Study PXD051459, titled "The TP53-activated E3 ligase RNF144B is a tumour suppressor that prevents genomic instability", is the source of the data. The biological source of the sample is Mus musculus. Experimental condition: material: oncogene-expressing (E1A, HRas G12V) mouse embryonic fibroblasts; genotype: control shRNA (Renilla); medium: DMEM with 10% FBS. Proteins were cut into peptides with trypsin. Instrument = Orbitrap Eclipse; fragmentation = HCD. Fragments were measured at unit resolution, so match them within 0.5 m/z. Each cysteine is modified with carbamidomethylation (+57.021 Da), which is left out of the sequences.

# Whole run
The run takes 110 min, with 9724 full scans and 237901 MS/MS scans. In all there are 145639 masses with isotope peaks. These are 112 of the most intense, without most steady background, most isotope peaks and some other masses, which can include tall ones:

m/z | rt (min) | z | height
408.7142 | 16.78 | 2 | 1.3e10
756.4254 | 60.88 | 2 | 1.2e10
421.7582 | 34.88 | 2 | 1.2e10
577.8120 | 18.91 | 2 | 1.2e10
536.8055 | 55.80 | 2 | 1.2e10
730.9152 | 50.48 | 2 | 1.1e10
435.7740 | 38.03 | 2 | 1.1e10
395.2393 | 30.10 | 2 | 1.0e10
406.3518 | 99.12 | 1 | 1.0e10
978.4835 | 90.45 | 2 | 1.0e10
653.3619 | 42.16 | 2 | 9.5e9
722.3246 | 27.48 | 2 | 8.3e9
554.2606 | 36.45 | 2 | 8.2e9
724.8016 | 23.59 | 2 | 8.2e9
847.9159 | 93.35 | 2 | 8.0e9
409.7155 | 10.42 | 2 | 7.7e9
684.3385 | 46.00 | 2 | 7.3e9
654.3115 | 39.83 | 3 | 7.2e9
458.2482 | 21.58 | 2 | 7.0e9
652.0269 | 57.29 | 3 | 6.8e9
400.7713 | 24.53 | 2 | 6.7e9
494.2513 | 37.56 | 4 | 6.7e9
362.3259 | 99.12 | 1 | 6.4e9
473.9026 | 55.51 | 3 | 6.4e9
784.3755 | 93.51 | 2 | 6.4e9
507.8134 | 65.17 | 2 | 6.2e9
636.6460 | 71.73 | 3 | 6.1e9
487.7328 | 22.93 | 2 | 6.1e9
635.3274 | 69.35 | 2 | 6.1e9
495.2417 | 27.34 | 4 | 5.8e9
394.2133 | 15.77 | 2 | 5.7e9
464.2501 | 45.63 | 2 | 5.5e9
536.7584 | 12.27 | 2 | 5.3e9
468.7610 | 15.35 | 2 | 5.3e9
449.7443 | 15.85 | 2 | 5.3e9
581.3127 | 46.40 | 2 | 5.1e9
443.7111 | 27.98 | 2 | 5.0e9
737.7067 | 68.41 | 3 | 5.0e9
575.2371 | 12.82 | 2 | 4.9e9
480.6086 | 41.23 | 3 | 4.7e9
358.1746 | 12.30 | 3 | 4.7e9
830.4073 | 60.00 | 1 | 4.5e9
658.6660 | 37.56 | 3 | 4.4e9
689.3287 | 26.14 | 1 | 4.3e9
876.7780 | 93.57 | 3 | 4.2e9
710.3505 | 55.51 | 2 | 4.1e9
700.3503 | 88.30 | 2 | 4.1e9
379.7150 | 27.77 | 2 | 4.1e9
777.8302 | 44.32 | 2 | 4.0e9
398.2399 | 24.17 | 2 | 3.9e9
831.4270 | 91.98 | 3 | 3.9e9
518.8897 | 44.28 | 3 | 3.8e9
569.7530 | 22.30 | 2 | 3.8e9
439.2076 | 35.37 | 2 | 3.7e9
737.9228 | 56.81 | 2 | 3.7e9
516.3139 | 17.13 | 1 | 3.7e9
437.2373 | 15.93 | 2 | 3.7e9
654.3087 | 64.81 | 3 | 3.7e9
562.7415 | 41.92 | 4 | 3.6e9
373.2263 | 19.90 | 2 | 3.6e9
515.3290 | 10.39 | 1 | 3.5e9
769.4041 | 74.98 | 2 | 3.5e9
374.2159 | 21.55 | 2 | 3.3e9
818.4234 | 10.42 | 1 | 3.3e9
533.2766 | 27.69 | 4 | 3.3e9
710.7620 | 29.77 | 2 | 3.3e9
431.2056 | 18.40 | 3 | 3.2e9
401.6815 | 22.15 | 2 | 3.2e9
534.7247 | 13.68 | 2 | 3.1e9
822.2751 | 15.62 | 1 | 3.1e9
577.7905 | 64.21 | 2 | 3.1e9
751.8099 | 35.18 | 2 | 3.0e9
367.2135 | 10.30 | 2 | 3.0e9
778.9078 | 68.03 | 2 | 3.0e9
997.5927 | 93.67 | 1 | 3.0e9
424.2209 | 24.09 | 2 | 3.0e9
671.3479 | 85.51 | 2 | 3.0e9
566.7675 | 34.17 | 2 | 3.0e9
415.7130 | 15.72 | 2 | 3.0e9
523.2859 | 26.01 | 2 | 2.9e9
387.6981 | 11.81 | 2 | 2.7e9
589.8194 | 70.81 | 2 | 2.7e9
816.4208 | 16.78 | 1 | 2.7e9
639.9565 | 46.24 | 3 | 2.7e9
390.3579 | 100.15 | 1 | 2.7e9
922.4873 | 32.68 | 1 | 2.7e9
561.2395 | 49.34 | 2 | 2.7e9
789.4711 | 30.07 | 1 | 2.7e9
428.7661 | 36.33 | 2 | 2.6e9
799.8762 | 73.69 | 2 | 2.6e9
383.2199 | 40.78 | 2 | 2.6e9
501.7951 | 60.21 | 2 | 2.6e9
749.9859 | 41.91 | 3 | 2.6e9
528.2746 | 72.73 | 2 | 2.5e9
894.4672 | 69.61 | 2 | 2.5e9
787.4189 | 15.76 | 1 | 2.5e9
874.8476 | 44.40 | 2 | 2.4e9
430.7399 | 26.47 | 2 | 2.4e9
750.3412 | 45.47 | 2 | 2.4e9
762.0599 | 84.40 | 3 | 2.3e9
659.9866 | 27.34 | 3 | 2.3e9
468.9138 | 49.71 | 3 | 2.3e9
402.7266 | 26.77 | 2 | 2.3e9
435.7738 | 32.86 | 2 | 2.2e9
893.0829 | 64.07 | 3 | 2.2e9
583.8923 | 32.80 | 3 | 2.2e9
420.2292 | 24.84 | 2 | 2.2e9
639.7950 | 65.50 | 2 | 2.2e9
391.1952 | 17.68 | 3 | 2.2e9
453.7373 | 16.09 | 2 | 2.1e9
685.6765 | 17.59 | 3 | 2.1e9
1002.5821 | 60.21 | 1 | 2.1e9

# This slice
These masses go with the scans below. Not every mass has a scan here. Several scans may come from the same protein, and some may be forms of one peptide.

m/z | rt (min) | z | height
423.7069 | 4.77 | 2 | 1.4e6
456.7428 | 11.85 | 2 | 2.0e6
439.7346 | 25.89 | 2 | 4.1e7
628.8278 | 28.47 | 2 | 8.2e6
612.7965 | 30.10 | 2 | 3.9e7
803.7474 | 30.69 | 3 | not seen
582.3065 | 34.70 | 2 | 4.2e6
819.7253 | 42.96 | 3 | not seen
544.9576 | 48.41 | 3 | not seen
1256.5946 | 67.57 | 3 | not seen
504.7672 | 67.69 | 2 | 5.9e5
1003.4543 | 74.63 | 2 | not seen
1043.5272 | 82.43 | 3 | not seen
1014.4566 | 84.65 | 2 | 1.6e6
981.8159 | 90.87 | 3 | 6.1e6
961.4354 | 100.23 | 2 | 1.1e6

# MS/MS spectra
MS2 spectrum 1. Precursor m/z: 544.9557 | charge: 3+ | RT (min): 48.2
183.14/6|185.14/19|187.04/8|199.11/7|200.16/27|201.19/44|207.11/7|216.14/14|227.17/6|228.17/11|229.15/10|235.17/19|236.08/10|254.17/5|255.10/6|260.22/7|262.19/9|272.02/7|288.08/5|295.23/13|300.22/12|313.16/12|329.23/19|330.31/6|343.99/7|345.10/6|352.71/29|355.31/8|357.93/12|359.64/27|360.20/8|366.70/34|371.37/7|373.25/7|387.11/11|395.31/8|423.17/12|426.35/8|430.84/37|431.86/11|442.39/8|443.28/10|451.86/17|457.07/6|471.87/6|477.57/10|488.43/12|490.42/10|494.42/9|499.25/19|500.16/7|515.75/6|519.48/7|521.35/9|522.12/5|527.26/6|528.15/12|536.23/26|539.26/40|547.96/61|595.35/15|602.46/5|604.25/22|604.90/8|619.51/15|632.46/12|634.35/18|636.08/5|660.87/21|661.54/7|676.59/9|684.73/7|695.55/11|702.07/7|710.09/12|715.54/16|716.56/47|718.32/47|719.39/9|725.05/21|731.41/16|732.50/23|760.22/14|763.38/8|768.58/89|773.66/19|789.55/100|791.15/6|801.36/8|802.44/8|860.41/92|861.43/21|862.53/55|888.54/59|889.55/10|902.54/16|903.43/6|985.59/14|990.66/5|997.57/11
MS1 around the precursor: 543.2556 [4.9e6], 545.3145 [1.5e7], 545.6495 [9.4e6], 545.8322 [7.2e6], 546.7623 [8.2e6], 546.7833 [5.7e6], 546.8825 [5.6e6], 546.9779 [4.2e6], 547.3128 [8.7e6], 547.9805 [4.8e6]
Interpretation: PSQILPHPELCSVR (99%)
Protein: Protein-lysine N-trimethyltransferase SMYD5 (Smyd5, Q3TYX3)
Annotated peaks: y5 634.35; y6 763.38; y7 860.41; y7²⁺ 430.84; y8 997.57; y8²⁺ 499.25; y9²⁺ 547.96; y10²⁺ 604.25; y11²⁺ 660.87; y12²⁺ 725.05; y13²⁺ 768.58; b2 185.14; b3 313.16; b4 426.35; b3-H2O 295.23; y4 or b5-H2O 521.35; y7 iso1 861.43

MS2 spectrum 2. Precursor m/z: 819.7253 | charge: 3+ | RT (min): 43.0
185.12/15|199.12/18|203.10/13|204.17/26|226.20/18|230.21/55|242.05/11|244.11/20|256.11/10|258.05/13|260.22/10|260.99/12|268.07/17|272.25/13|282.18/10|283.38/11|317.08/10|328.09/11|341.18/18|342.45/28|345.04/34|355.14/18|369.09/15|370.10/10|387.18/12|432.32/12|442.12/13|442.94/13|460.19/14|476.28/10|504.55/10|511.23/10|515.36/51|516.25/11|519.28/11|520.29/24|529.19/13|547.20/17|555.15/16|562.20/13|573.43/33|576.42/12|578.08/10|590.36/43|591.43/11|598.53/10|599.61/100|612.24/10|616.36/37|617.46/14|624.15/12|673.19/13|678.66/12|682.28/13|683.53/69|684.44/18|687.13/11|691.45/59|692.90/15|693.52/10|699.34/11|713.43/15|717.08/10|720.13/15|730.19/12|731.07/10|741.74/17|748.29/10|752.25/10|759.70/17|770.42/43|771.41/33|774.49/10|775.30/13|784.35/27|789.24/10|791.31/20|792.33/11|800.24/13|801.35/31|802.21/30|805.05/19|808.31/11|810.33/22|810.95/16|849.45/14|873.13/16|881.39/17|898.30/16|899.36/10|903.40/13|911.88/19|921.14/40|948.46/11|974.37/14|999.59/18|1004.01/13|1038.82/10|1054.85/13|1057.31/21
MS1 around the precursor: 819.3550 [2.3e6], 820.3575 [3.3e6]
Interpretation: TQDPSSPCTTPSPTTQSPAPSAIK at M+1 (99%)
Protein: Chromatin assembly factor 1 subunit B (Chaf1b, Q9D0N7)
Annotated peaks: y2 260.22; y5 515.36; y7 683.53; y8 770.42; y10 999.59; y12²⁺ 599.61; y14²⁺ 691.45; y18²⁺ 921.14; b2 230.21; b3 345.04; b4 442.12; b5 529.19; b6 616.36; b7 713.43; b9 974.37; b5-H2O 511.23; y5 iso1 516.25; b6 iso1 617.46; y7 iso1 684.44

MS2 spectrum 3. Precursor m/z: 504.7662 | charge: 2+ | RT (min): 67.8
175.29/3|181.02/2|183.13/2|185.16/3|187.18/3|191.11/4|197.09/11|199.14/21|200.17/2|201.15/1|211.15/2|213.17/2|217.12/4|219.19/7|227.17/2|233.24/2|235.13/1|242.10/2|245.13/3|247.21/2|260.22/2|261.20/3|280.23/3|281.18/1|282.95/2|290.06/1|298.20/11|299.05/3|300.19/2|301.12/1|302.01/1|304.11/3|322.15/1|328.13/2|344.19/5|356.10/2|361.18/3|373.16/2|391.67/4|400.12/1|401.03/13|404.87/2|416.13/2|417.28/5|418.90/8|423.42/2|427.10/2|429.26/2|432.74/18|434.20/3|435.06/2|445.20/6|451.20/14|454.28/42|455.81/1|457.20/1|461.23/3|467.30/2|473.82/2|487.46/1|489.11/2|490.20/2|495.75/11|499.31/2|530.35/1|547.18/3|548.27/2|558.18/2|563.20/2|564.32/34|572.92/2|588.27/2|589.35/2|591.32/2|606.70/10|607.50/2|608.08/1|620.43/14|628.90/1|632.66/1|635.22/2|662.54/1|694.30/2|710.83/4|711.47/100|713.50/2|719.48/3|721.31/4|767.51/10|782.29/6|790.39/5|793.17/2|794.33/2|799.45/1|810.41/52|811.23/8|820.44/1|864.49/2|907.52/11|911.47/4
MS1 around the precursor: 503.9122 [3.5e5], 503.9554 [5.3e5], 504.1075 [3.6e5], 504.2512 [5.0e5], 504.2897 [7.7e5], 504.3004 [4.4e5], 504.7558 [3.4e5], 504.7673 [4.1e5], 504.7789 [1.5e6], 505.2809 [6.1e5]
Interpretation: TPVHEAAQR (98%)
Protein: Ankyrin repeat and SOCS box protein 13 (Asb13, Q8VBX0)
Annotated peaks: y1 175.29; y6 711.47; y7 810.41; y8 907.52; y8²⁺ 454.28; b2 199.14; b3 298.20; b5 564.32; b3-H2O 280.23; b4-H2O 417.28; parent-H2O²⁺ 495.75; y7 iso1 811.23

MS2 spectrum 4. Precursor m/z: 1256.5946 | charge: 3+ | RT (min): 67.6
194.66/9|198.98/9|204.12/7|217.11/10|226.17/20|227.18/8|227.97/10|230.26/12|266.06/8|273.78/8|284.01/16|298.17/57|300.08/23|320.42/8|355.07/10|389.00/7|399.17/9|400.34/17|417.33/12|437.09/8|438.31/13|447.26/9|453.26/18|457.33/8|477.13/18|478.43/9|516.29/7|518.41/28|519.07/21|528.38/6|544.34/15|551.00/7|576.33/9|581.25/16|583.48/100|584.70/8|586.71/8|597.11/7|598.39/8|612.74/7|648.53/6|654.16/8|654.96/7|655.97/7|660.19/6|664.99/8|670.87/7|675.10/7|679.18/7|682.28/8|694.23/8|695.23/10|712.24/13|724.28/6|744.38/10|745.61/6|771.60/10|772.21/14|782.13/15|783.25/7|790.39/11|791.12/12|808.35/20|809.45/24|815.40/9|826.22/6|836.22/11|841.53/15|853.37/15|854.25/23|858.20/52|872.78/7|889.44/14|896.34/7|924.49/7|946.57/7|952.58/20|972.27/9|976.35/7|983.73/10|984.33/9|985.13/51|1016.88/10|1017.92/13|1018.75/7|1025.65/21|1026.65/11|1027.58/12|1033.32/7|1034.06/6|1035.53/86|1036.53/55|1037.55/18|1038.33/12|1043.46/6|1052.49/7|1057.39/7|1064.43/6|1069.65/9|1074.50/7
Interpretation: TDTVPNPQPNSGTAPSTEEVQPEAPGEPPEEPPELK at M+2 (90%)
Protein: Chromatin assembly factor 1 subunit B (Chaf1b, Q9D0N7)
Annotated peaks: y5 583.48; y6 712.24; y7 841.53; y9 1035.53; b2 217.11; b4 417.33; b8 853.37; b10 1064.43; b3-H2O 300.08; b4-H2O 399.17; y9 iso1 1036.53

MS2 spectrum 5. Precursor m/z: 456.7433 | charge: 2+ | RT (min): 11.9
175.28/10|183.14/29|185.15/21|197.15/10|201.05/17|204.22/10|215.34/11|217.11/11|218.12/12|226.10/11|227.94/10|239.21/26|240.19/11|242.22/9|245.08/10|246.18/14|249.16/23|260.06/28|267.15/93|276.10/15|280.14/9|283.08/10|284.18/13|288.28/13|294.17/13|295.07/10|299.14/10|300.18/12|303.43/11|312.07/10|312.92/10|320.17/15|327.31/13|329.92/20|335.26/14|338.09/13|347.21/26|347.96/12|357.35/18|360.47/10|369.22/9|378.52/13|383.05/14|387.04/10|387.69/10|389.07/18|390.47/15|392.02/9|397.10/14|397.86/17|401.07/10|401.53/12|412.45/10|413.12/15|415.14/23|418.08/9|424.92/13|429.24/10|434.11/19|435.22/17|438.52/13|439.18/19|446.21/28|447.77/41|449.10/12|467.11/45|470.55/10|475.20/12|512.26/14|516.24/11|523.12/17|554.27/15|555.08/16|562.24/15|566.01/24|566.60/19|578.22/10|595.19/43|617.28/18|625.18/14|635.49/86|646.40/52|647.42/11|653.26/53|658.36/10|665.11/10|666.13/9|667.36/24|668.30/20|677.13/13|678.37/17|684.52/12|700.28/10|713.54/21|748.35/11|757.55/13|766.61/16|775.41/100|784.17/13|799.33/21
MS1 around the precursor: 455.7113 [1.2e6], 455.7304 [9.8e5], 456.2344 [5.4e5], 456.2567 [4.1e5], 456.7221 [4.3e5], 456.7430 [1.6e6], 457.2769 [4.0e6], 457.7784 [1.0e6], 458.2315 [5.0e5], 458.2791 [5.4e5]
Interpretation: HEAEVSLK (99%)
Protein: Pericentrin (Pcnt, P48725)
Annotated peaks: y2 260.06; y3 347.21; y4 446.21; y6 646.40; y7 775.41; b2 267.15; b3 338.09; b4 467.11; b6 653.26; b2-H2O 249.16; b3-H2O 320.17; b7-H2O 748.35; parent-H2O²⁺ 447.77; y6 iso1 647.42

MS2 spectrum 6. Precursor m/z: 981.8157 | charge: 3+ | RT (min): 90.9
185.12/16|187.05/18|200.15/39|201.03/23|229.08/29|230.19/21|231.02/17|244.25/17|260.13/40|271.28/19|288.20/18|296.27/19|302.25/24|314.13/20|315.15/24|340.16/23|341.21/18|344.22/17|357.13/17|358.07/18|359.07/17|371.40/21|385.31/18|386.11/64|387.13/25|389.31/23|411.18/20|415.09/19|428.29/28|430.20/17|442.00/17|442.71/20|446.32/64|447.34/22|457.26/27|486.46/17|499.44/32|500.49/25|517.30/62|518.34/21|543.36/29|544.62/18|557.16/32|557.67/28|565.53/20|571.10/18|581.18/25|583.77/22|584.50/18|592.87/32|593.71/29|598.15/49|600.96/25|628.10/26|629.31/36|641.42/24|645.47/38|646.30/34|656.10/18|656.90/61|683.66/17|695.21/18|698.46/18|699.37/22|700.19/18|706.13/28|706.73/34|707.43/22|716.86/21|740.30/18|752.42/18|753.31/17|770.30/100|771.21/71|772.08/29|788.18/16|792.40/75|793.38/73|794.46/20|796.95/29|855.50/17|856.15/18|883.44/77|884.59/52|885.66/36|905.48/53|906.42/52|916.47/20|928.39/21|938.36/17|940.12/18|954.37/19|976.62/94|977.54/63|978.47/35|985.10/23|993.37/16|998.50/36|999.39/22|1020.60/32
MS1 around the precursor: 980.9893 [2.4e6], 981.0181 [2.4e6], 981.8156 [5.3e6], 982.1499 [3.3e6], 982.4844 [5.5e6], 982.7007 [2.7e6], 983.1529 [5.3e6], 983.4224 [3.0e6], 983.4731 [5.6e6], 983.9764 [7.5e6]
Interpretation: NRDPDTAIDDAQVELDAQALFQAGELK (99%)
Protein: Annexin A5 (Anxa5, P48036)
Annotated peaks: y2 260.13; y3 389.31; y4 446.32; y5 517.30; y6 645.47; y7 792.40; y8 905.48; y9 976.62; b2 271.28; b3 386.11; b5 598.15; b6 699.37; b7 770.30; b8 883.44; b9 998.50; b10²⁺ 557.16; b11²⁺ 592.87; b12²⁺ 656.90; b13²⁺ 706.73; y4-H2O 428.29; y4 iso1 447.34; y5 iso1 518.34; b8 iso1 884.59; y9 iso1 977.54; b9 iso1 999.39

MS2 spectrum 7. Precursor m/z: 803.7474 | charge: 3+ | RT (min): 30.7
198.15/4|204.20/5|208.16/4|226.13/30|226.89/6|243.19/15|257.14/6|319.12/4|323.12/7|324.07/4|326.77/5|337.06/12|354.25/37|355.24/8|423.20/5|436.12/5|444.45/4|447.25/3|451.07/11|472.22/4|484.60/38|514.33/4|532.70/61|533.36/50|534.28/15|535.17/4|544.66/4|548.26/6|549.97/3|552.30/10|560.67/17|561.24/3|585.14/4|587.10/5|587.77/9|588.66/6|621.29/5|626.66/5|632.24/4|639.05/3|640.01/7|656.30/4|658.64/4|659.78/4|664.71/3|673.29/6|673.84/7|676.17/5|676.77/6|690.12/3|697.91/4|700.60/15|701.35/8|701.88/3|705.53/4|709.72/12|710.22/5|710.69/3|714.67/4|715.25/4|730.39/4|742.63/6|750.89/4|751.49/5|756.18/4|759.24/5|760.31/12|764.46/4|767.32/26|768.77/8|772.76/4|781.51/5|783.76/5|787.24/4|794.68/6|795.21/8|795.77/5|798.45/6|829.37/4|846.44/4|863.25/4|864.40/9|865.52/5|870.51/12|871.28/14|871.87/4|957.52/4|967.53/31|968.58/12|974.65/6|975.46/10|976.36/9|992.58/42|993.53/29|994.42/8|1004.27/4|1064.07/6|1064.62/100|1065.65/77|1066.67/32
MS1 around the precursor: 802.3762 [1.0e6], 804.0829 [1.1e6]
Interpretation: PQPPQQTSQPQQPPPTQQAVAR (99%)
Protein: Ataxin-2-like protein (Atxn2l, Q7TQH0)
Annotated peaks: y6²⁺ 337.06; y8 870.51; y9 967.53; y9²⁺ 484.60; y10 1064.62; y13²⁺ 709.72; b2 226.13; b3 323.12; b5 548.26; b8 864.40; b9 992.58; y13-H2O²⁺ 700.60; b2-H2O 208.16; b7-NH3 760.31; b8-H2O 846.44; b9-NH3 975.46; a2 198.15; b8 iso1 865.52; y9 iso1 968.58; b9 iso1 993.53; y10 iso1 1065.65

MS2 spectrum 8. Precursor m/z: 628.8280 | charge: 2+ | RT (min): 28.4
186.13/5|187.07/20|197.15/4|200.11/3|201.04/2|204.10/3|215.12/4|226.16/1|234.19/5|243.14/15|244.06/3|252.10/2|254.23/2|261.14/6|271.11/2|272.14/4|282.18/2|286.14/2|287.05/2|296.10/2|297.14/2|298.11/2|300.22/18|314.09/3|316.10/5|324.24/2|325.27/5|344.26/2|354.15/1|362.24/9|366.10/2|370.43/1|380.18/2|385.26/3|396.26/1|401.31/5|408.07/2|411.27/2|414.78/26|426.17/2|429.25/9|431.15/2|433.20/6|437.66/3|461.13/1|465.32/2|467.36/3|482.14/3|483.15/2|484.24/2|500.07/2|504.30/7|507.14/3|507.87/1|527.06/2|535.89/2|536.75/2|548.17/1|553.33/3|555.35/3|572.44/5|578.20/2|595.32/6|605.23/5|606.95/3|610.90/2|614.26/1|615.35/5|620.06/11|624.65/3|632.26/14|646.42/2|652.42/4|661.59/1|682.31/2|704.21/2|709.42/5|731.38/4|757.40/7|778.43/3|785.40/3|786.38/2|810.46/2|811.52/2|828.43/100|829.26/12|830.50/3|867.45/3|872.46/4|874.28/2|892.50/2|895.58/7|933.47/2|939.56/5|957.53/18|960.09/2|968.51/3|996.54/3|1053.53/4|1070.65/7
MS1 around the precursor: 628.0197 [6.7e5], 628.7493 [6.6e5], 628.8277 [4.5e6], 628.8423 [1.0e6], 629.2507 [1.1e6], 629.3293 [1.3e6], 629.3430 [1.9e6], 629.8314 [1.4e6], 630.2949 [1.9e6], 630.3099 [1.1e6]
Interpretation: GELEPVQAAQSK (99%)
Protein: Eukaryotic translation initiation factor 3 subunit G (Eif3g, Q9Z1D1)
Annotated peaks: y2 234.19; y3 362.24; y4 433.20; y5 504.30; y6 632.26; y7 731.38; y8 828.43; y8²⁺ 414.78; y9 957.53; y10 1070.65; b2 187.07; b3 300.22; b4 429.25; b9 895.58; y3-H2O 344.26; y6-NH3 615.35; y8-NH3 811.52; y9-H2O 939.56; b4-H2O 411.27; a3 272.14; a4 401.31; a9 867.45; parent-H2O²⁺ 620.06; y8 iso1 829.26

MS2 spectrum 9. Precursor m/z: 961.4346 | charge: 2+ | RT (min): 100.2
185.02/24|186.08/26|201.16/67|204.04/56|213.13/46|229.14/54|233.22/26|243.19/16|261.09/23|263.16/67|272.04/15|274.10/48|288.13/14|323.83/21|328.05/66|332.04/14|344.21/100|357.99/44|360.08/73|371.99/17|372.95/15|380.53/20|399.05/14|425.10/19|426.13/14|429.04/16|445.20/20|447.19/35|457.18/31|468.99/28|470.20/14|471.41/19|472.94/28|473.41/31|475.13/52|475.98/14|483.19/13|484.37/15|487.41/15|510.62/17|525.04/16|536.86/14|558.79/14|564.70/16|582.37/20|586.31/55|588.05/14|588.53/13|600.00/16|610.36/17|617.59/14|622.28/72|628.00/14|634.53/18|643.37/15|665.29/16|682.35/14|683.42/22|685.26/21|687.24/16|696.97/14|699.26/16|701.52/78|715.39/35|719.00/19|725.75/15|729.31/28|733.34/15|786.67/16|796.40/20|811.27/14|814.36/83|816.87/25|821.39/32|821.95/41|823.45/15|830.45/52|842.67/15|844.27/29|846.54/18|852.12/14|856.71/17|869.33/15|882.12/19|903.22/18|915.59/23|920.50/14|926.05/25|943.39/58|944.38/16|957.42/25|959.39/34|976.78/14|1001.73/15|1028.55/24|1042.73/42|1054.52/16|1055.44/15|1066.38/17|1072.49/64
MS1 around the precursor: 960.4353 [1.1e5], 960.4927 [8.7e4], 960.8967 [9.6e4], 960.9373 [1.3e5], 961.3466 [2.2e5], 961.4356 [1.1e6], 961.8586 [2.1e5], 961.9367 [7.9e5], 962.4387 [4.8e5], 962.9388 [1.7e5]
Interpretation: DIDIEDLEELDPDFIM (99%)
Protein: Eukaryotic translation initiation factor 3 subunit A (Eif3a, P23116)
Annotated peaks: y2 263.16; y5 622.28; b2 229.14; b3 344.21; b4 457.18; b5 586.31; b7 814.36; b8 943.39; b9 1072.49; b7-H2O 796.40; b9-H2O 1054.52; a2 201.16; b8 iso1 944.38

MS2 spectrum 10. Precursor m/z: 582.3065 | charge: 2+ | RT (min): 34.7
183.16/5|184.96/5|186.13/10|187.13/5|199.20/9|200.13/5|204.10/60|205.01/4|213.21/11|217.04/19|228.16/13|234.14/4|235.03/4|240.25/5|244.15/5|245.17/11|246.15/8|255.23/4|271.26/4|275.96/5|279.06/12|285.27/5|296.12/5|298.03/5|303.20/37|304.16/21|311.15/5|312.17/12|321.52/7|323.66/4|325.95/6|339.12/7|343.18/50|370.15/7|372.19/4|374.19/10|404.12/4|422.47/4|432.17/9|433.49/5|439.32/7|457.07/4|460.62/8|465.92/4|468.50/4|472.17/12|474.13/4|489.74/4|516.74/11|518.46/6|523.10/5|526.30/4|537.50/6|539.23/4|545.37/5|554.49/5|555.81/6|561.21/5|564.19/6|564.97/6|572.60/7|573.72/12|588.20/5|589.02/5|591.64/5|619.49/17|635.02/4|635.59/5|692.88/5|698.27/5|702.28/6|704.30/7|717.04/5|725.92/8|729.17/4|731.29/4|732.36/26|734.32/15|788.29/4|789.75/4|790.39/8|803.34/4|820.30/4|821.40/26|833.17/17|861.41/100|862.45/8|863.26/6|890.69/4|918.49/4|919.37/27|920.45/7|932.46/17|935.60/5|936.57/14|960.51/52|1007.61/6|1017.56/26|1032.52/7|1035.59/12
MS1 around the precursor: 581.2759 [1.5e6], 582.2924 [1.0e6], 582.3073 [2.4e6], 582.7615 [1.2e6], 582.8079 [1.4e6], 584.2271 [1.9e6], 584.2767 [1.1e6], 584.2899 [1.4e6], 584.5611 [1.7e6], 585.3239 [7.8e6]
Interpretation: RAN[+0.9840]EFLEVGK (99%)
Protein: Eukaryotic translation initiation factor 3 subunit A (Eif3a, P23116)
Annotated peaks: y2 204.10; y3 303.20; y4 432.17; y5 545.37; y7 821.40; y8 936.57; b2 228.16; b3 343.18; b4 472.17; b6 732.36; b7 861.41; b8 960.51; b9 1017.56; y2-H2O 186.13; y8-H2O 918.49; y8-NH3 919.37; a8 932.46; b7 iso1 862.45; y8-NH3 iso1 920.45

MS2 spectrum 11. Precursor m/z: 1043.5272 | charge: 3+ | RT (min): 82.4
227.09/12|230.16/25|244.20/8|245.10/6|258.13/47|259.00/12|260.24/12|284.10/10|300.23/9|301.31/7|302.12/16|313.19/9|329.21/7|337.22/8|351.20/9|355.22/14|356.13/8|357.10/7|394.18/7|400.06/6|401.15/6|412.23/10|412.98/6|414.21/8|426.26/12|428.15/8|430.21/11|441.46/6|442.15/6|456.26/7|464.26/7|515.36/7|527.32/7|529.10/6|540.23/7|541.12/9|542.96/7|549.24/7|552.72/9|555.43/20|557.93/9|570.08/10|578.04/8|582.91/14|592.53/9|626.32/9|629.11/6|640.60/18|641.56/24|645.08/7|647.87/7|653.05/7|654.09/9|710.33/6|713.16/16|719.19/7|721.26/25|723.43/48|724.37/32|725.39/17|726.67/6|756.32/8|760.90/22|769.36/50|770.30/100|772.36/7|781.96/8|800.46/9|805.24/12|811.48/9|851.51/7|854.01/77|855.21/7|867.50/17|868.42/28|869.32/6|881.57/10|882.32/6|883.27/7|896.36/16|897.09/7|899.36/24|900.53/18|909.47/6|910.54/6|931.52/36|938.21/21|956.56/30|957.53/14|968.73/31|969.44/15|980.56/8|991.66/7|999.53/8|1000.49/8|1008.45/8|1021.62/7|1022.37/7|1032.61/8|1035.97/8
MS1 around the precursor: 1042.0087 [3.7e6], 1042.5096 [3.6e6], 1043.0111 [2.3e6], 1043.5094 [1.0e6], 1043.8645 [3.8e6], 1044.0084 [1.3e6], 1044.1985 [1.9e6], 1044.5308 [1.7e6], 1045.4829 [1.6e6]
Interpretation: VPMAGVGGTEGPEQLPAPCPSQTGSPPVGLIK (99%)
Protein: Ataxin-2-like protein (Atxn2l, Q7TQH0)
Annotated peaks: y4 430.21; y6 626.32; y7 723.43; y9 867.50; y10 968.73; y12²⁺ 592.53; y15²⁺ 769.36; y16²⁺ 805.24; b5 456.26; b6 555.43; b9 770.30; b10 899.36; b11 956.56; b16²⁺ 760.90; y3-H2O 355.22; y4-H2O 412.23; a3 300.23; b10 iso1 900.53; b11 iso1 957.53

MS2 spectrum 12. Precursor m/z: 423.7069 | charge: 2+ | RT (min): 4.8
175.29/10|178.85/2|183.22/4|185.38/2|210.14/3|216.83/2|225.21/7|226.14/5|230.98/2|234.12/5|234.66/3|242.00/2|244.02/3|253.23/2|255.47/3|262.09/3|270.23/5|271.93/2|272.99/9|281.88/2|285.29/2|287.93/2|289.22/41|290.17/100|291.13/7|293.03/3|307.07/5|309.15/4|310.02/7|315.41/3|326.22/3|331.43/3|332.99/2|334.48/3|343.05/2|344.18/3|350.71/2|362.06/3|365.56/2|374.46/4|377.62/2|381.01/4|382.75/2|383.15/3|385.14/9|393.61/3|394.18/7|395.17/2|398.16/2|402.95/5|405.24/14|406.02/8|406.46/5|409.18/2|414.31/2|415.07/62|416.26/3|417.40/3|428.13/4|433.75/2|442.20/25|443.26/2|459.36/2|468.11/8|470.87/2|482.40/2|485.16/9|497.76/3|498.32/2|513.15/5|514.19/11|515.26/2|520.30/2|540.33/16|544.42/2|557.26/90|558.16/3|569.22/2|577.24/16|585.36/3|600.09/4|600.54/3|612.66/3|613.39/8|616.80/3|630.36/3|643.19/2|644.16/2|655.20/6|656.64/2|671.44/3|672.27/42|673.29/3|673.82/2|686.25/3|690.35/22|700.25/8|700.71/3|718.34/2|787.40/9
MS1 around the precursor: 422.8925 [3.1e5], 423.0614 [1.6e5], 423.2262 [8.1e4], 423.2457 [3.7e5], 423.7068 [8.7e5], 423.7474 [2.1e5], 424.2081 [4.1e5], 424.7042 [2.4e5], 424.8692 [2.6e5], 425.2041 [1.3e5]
Interpretation: RIGDDDR (99%)
Protein: Eukaryotic translation initiation factor 3 subunit A (Eif3a, P23116)
Annotated peaks: y1 175.29; y2 290.17; y3 405.24; y4 520.30; y5 577.24; y5²⁺ 289.22; y6 690.35; b2 270.23; b4 442.20; b5 557.26; b6 672.27; b2-NH3 253.23; b5-NH3 540.33; parent-H2O²⁺ 415.07; b4 iso1 443.26; b5 iso1 558.16

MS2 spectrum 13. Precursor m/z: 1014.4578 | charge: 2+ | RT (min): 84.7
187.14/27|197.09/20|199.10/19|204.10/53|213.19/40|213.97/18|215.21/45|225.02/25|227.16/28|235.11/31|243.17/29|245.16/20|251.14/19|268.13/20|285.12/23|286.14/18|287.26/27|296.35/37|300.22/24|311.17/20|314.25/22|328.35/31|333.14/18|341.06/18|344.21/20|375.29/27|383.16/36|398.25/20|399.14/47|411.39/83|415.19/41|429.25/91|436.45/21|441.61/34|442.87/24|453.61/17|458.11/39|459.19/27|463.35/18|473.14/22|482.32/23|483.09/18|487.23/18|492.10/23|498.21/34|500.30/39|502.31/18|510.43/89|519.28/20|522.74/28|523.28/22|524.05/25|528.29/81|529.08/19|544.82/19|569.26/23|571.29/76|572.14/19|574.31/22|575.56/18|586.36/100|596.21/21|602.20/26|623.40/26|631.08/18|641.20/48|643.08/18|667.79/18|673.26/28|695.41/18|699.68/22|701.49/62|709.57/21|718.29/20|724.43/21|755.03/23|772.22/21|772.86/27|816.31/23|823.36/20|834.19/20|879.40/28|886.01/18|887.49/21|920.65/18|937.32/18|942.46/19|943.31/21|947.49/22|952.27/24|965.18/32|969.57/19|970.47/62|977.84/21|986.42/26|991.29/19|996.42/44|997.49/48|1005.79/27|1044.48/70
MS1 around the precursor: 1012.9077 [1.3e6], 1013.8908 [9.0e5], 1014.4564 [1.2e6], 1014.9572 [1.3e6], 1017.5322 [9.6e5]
Interpretation: ELADVLMDPPMDDQPGER (99%)
Protein: Rab GTPase-activating protein 1 (Rabgap1, A2AWA9)
Annotated peaks: y5 586.36; y6 701.49; y7 816.31; y8 947.49; y9 1044.48; y9²⁺ 522.74; y10²⁺ 571.29; b2 243.17; b3 314.25; b4 429.25; b5 528.29; b8 887.49; y3-NH3 344.21; y5-NH3 569.26; b6-H2O 623.40; a2 215.21; a5 500.30

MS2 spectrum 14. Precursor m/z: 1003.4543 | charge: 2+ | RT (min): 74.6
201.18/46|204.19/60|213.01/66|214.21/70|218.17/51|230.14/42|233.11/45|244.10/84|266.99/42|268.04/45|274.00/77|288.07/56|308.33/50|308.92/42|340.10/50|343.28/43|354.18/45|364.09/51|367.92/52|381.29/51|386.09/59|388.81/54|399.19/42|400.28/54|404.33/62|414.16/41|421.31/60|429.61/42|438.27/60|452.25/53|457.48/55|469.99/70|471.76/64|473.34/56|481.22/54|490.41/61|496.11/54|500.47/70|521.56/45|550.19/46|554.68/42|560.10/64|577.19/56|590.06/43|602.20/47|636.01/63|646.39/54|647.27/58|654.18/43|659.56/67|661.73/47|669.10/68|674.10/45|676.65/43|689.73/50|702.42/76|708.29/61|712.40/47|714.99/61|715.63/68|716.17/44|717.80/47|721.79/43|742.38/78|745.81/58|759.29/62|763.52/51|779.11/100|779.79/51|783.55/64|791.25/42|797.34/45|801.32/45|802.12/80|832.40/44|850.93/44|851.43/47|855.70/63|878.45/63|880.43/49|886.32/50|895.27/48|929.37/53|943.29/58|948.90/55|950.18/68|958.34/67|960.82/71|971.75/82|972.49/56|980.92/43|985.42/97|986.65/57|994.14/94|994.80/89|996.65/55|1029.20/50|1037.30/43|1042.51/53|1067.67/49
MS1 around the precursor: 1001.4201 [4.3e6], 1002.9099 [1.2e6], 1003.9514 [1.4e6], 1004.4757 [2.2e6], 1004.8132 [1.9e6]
Interpretation: no reliable match

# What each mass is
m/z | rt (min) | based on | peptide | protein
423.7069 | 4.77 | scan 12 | RIGDDDR | Eif3a
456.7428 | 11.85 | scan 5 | HEAEVSLK | Pcnt
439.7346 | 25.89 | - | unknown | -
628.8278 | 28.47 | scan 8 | GELEPVQAAQSK | Eif3g
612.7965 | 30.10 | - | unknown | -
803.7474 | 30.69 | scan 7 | PQPPQQTSQPQQPPPTQQAVAR | Atxn2l
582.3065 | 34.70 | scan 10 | RAN[+0.9840]EFLEVGK | Eif3a
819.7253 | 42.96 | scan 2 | TQDPSSPCTTPSPTTQSPAPSAIK at M+1 | Chaf1b
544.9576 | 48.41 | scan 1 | PSQILPHPELCSVR | Smyd5
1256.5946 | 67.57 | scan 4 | TDTVPNPQPNSGTAPSTEEVQPEAPGEPPEEPPELK at M+2 | Chaf1b
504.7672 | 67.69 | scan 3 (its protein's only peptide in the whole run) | TPVHEAAQR | Asb13 (rests on one peptide)
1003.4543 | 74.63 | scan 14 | unknown | -
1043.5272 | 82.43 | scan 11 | VPMAGVGGTEGPEQLPAPCPSQTGSPPVGLIK | Atxn2l
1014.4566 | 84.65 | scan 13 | ELADVLMDPPMDDQPGER | Rabgap1
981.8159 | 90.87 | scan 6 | NRDPDTAIDDAQVELDAQALFQAGELK | Anxa5
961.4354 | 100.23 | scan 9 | DIDIEDLEELDPDFIM | Eif3a

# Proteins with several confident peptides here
- Scans 2 and 4: 2 peptides of Chromatin assembly factor 1 subunit B (Chaf1b, Q9D0N7). These scans cover residues 431-454 and 514-549 of its 572 residues.
- Scans 7 and 11: 2 peptides of Ataxin-2-like protein (Atxn2l, Q7TQH0). These scans cover residues 4-25 and 613-644 of its 1049 residues.
- Scans 9, 10 and 12: 3 peptides of Eukaryotic translation initiation factor 3 subunit A (Eif3a, P23116). These scans cover residues 14-23, 655-670 and 1000-1006 of its 1344 residues.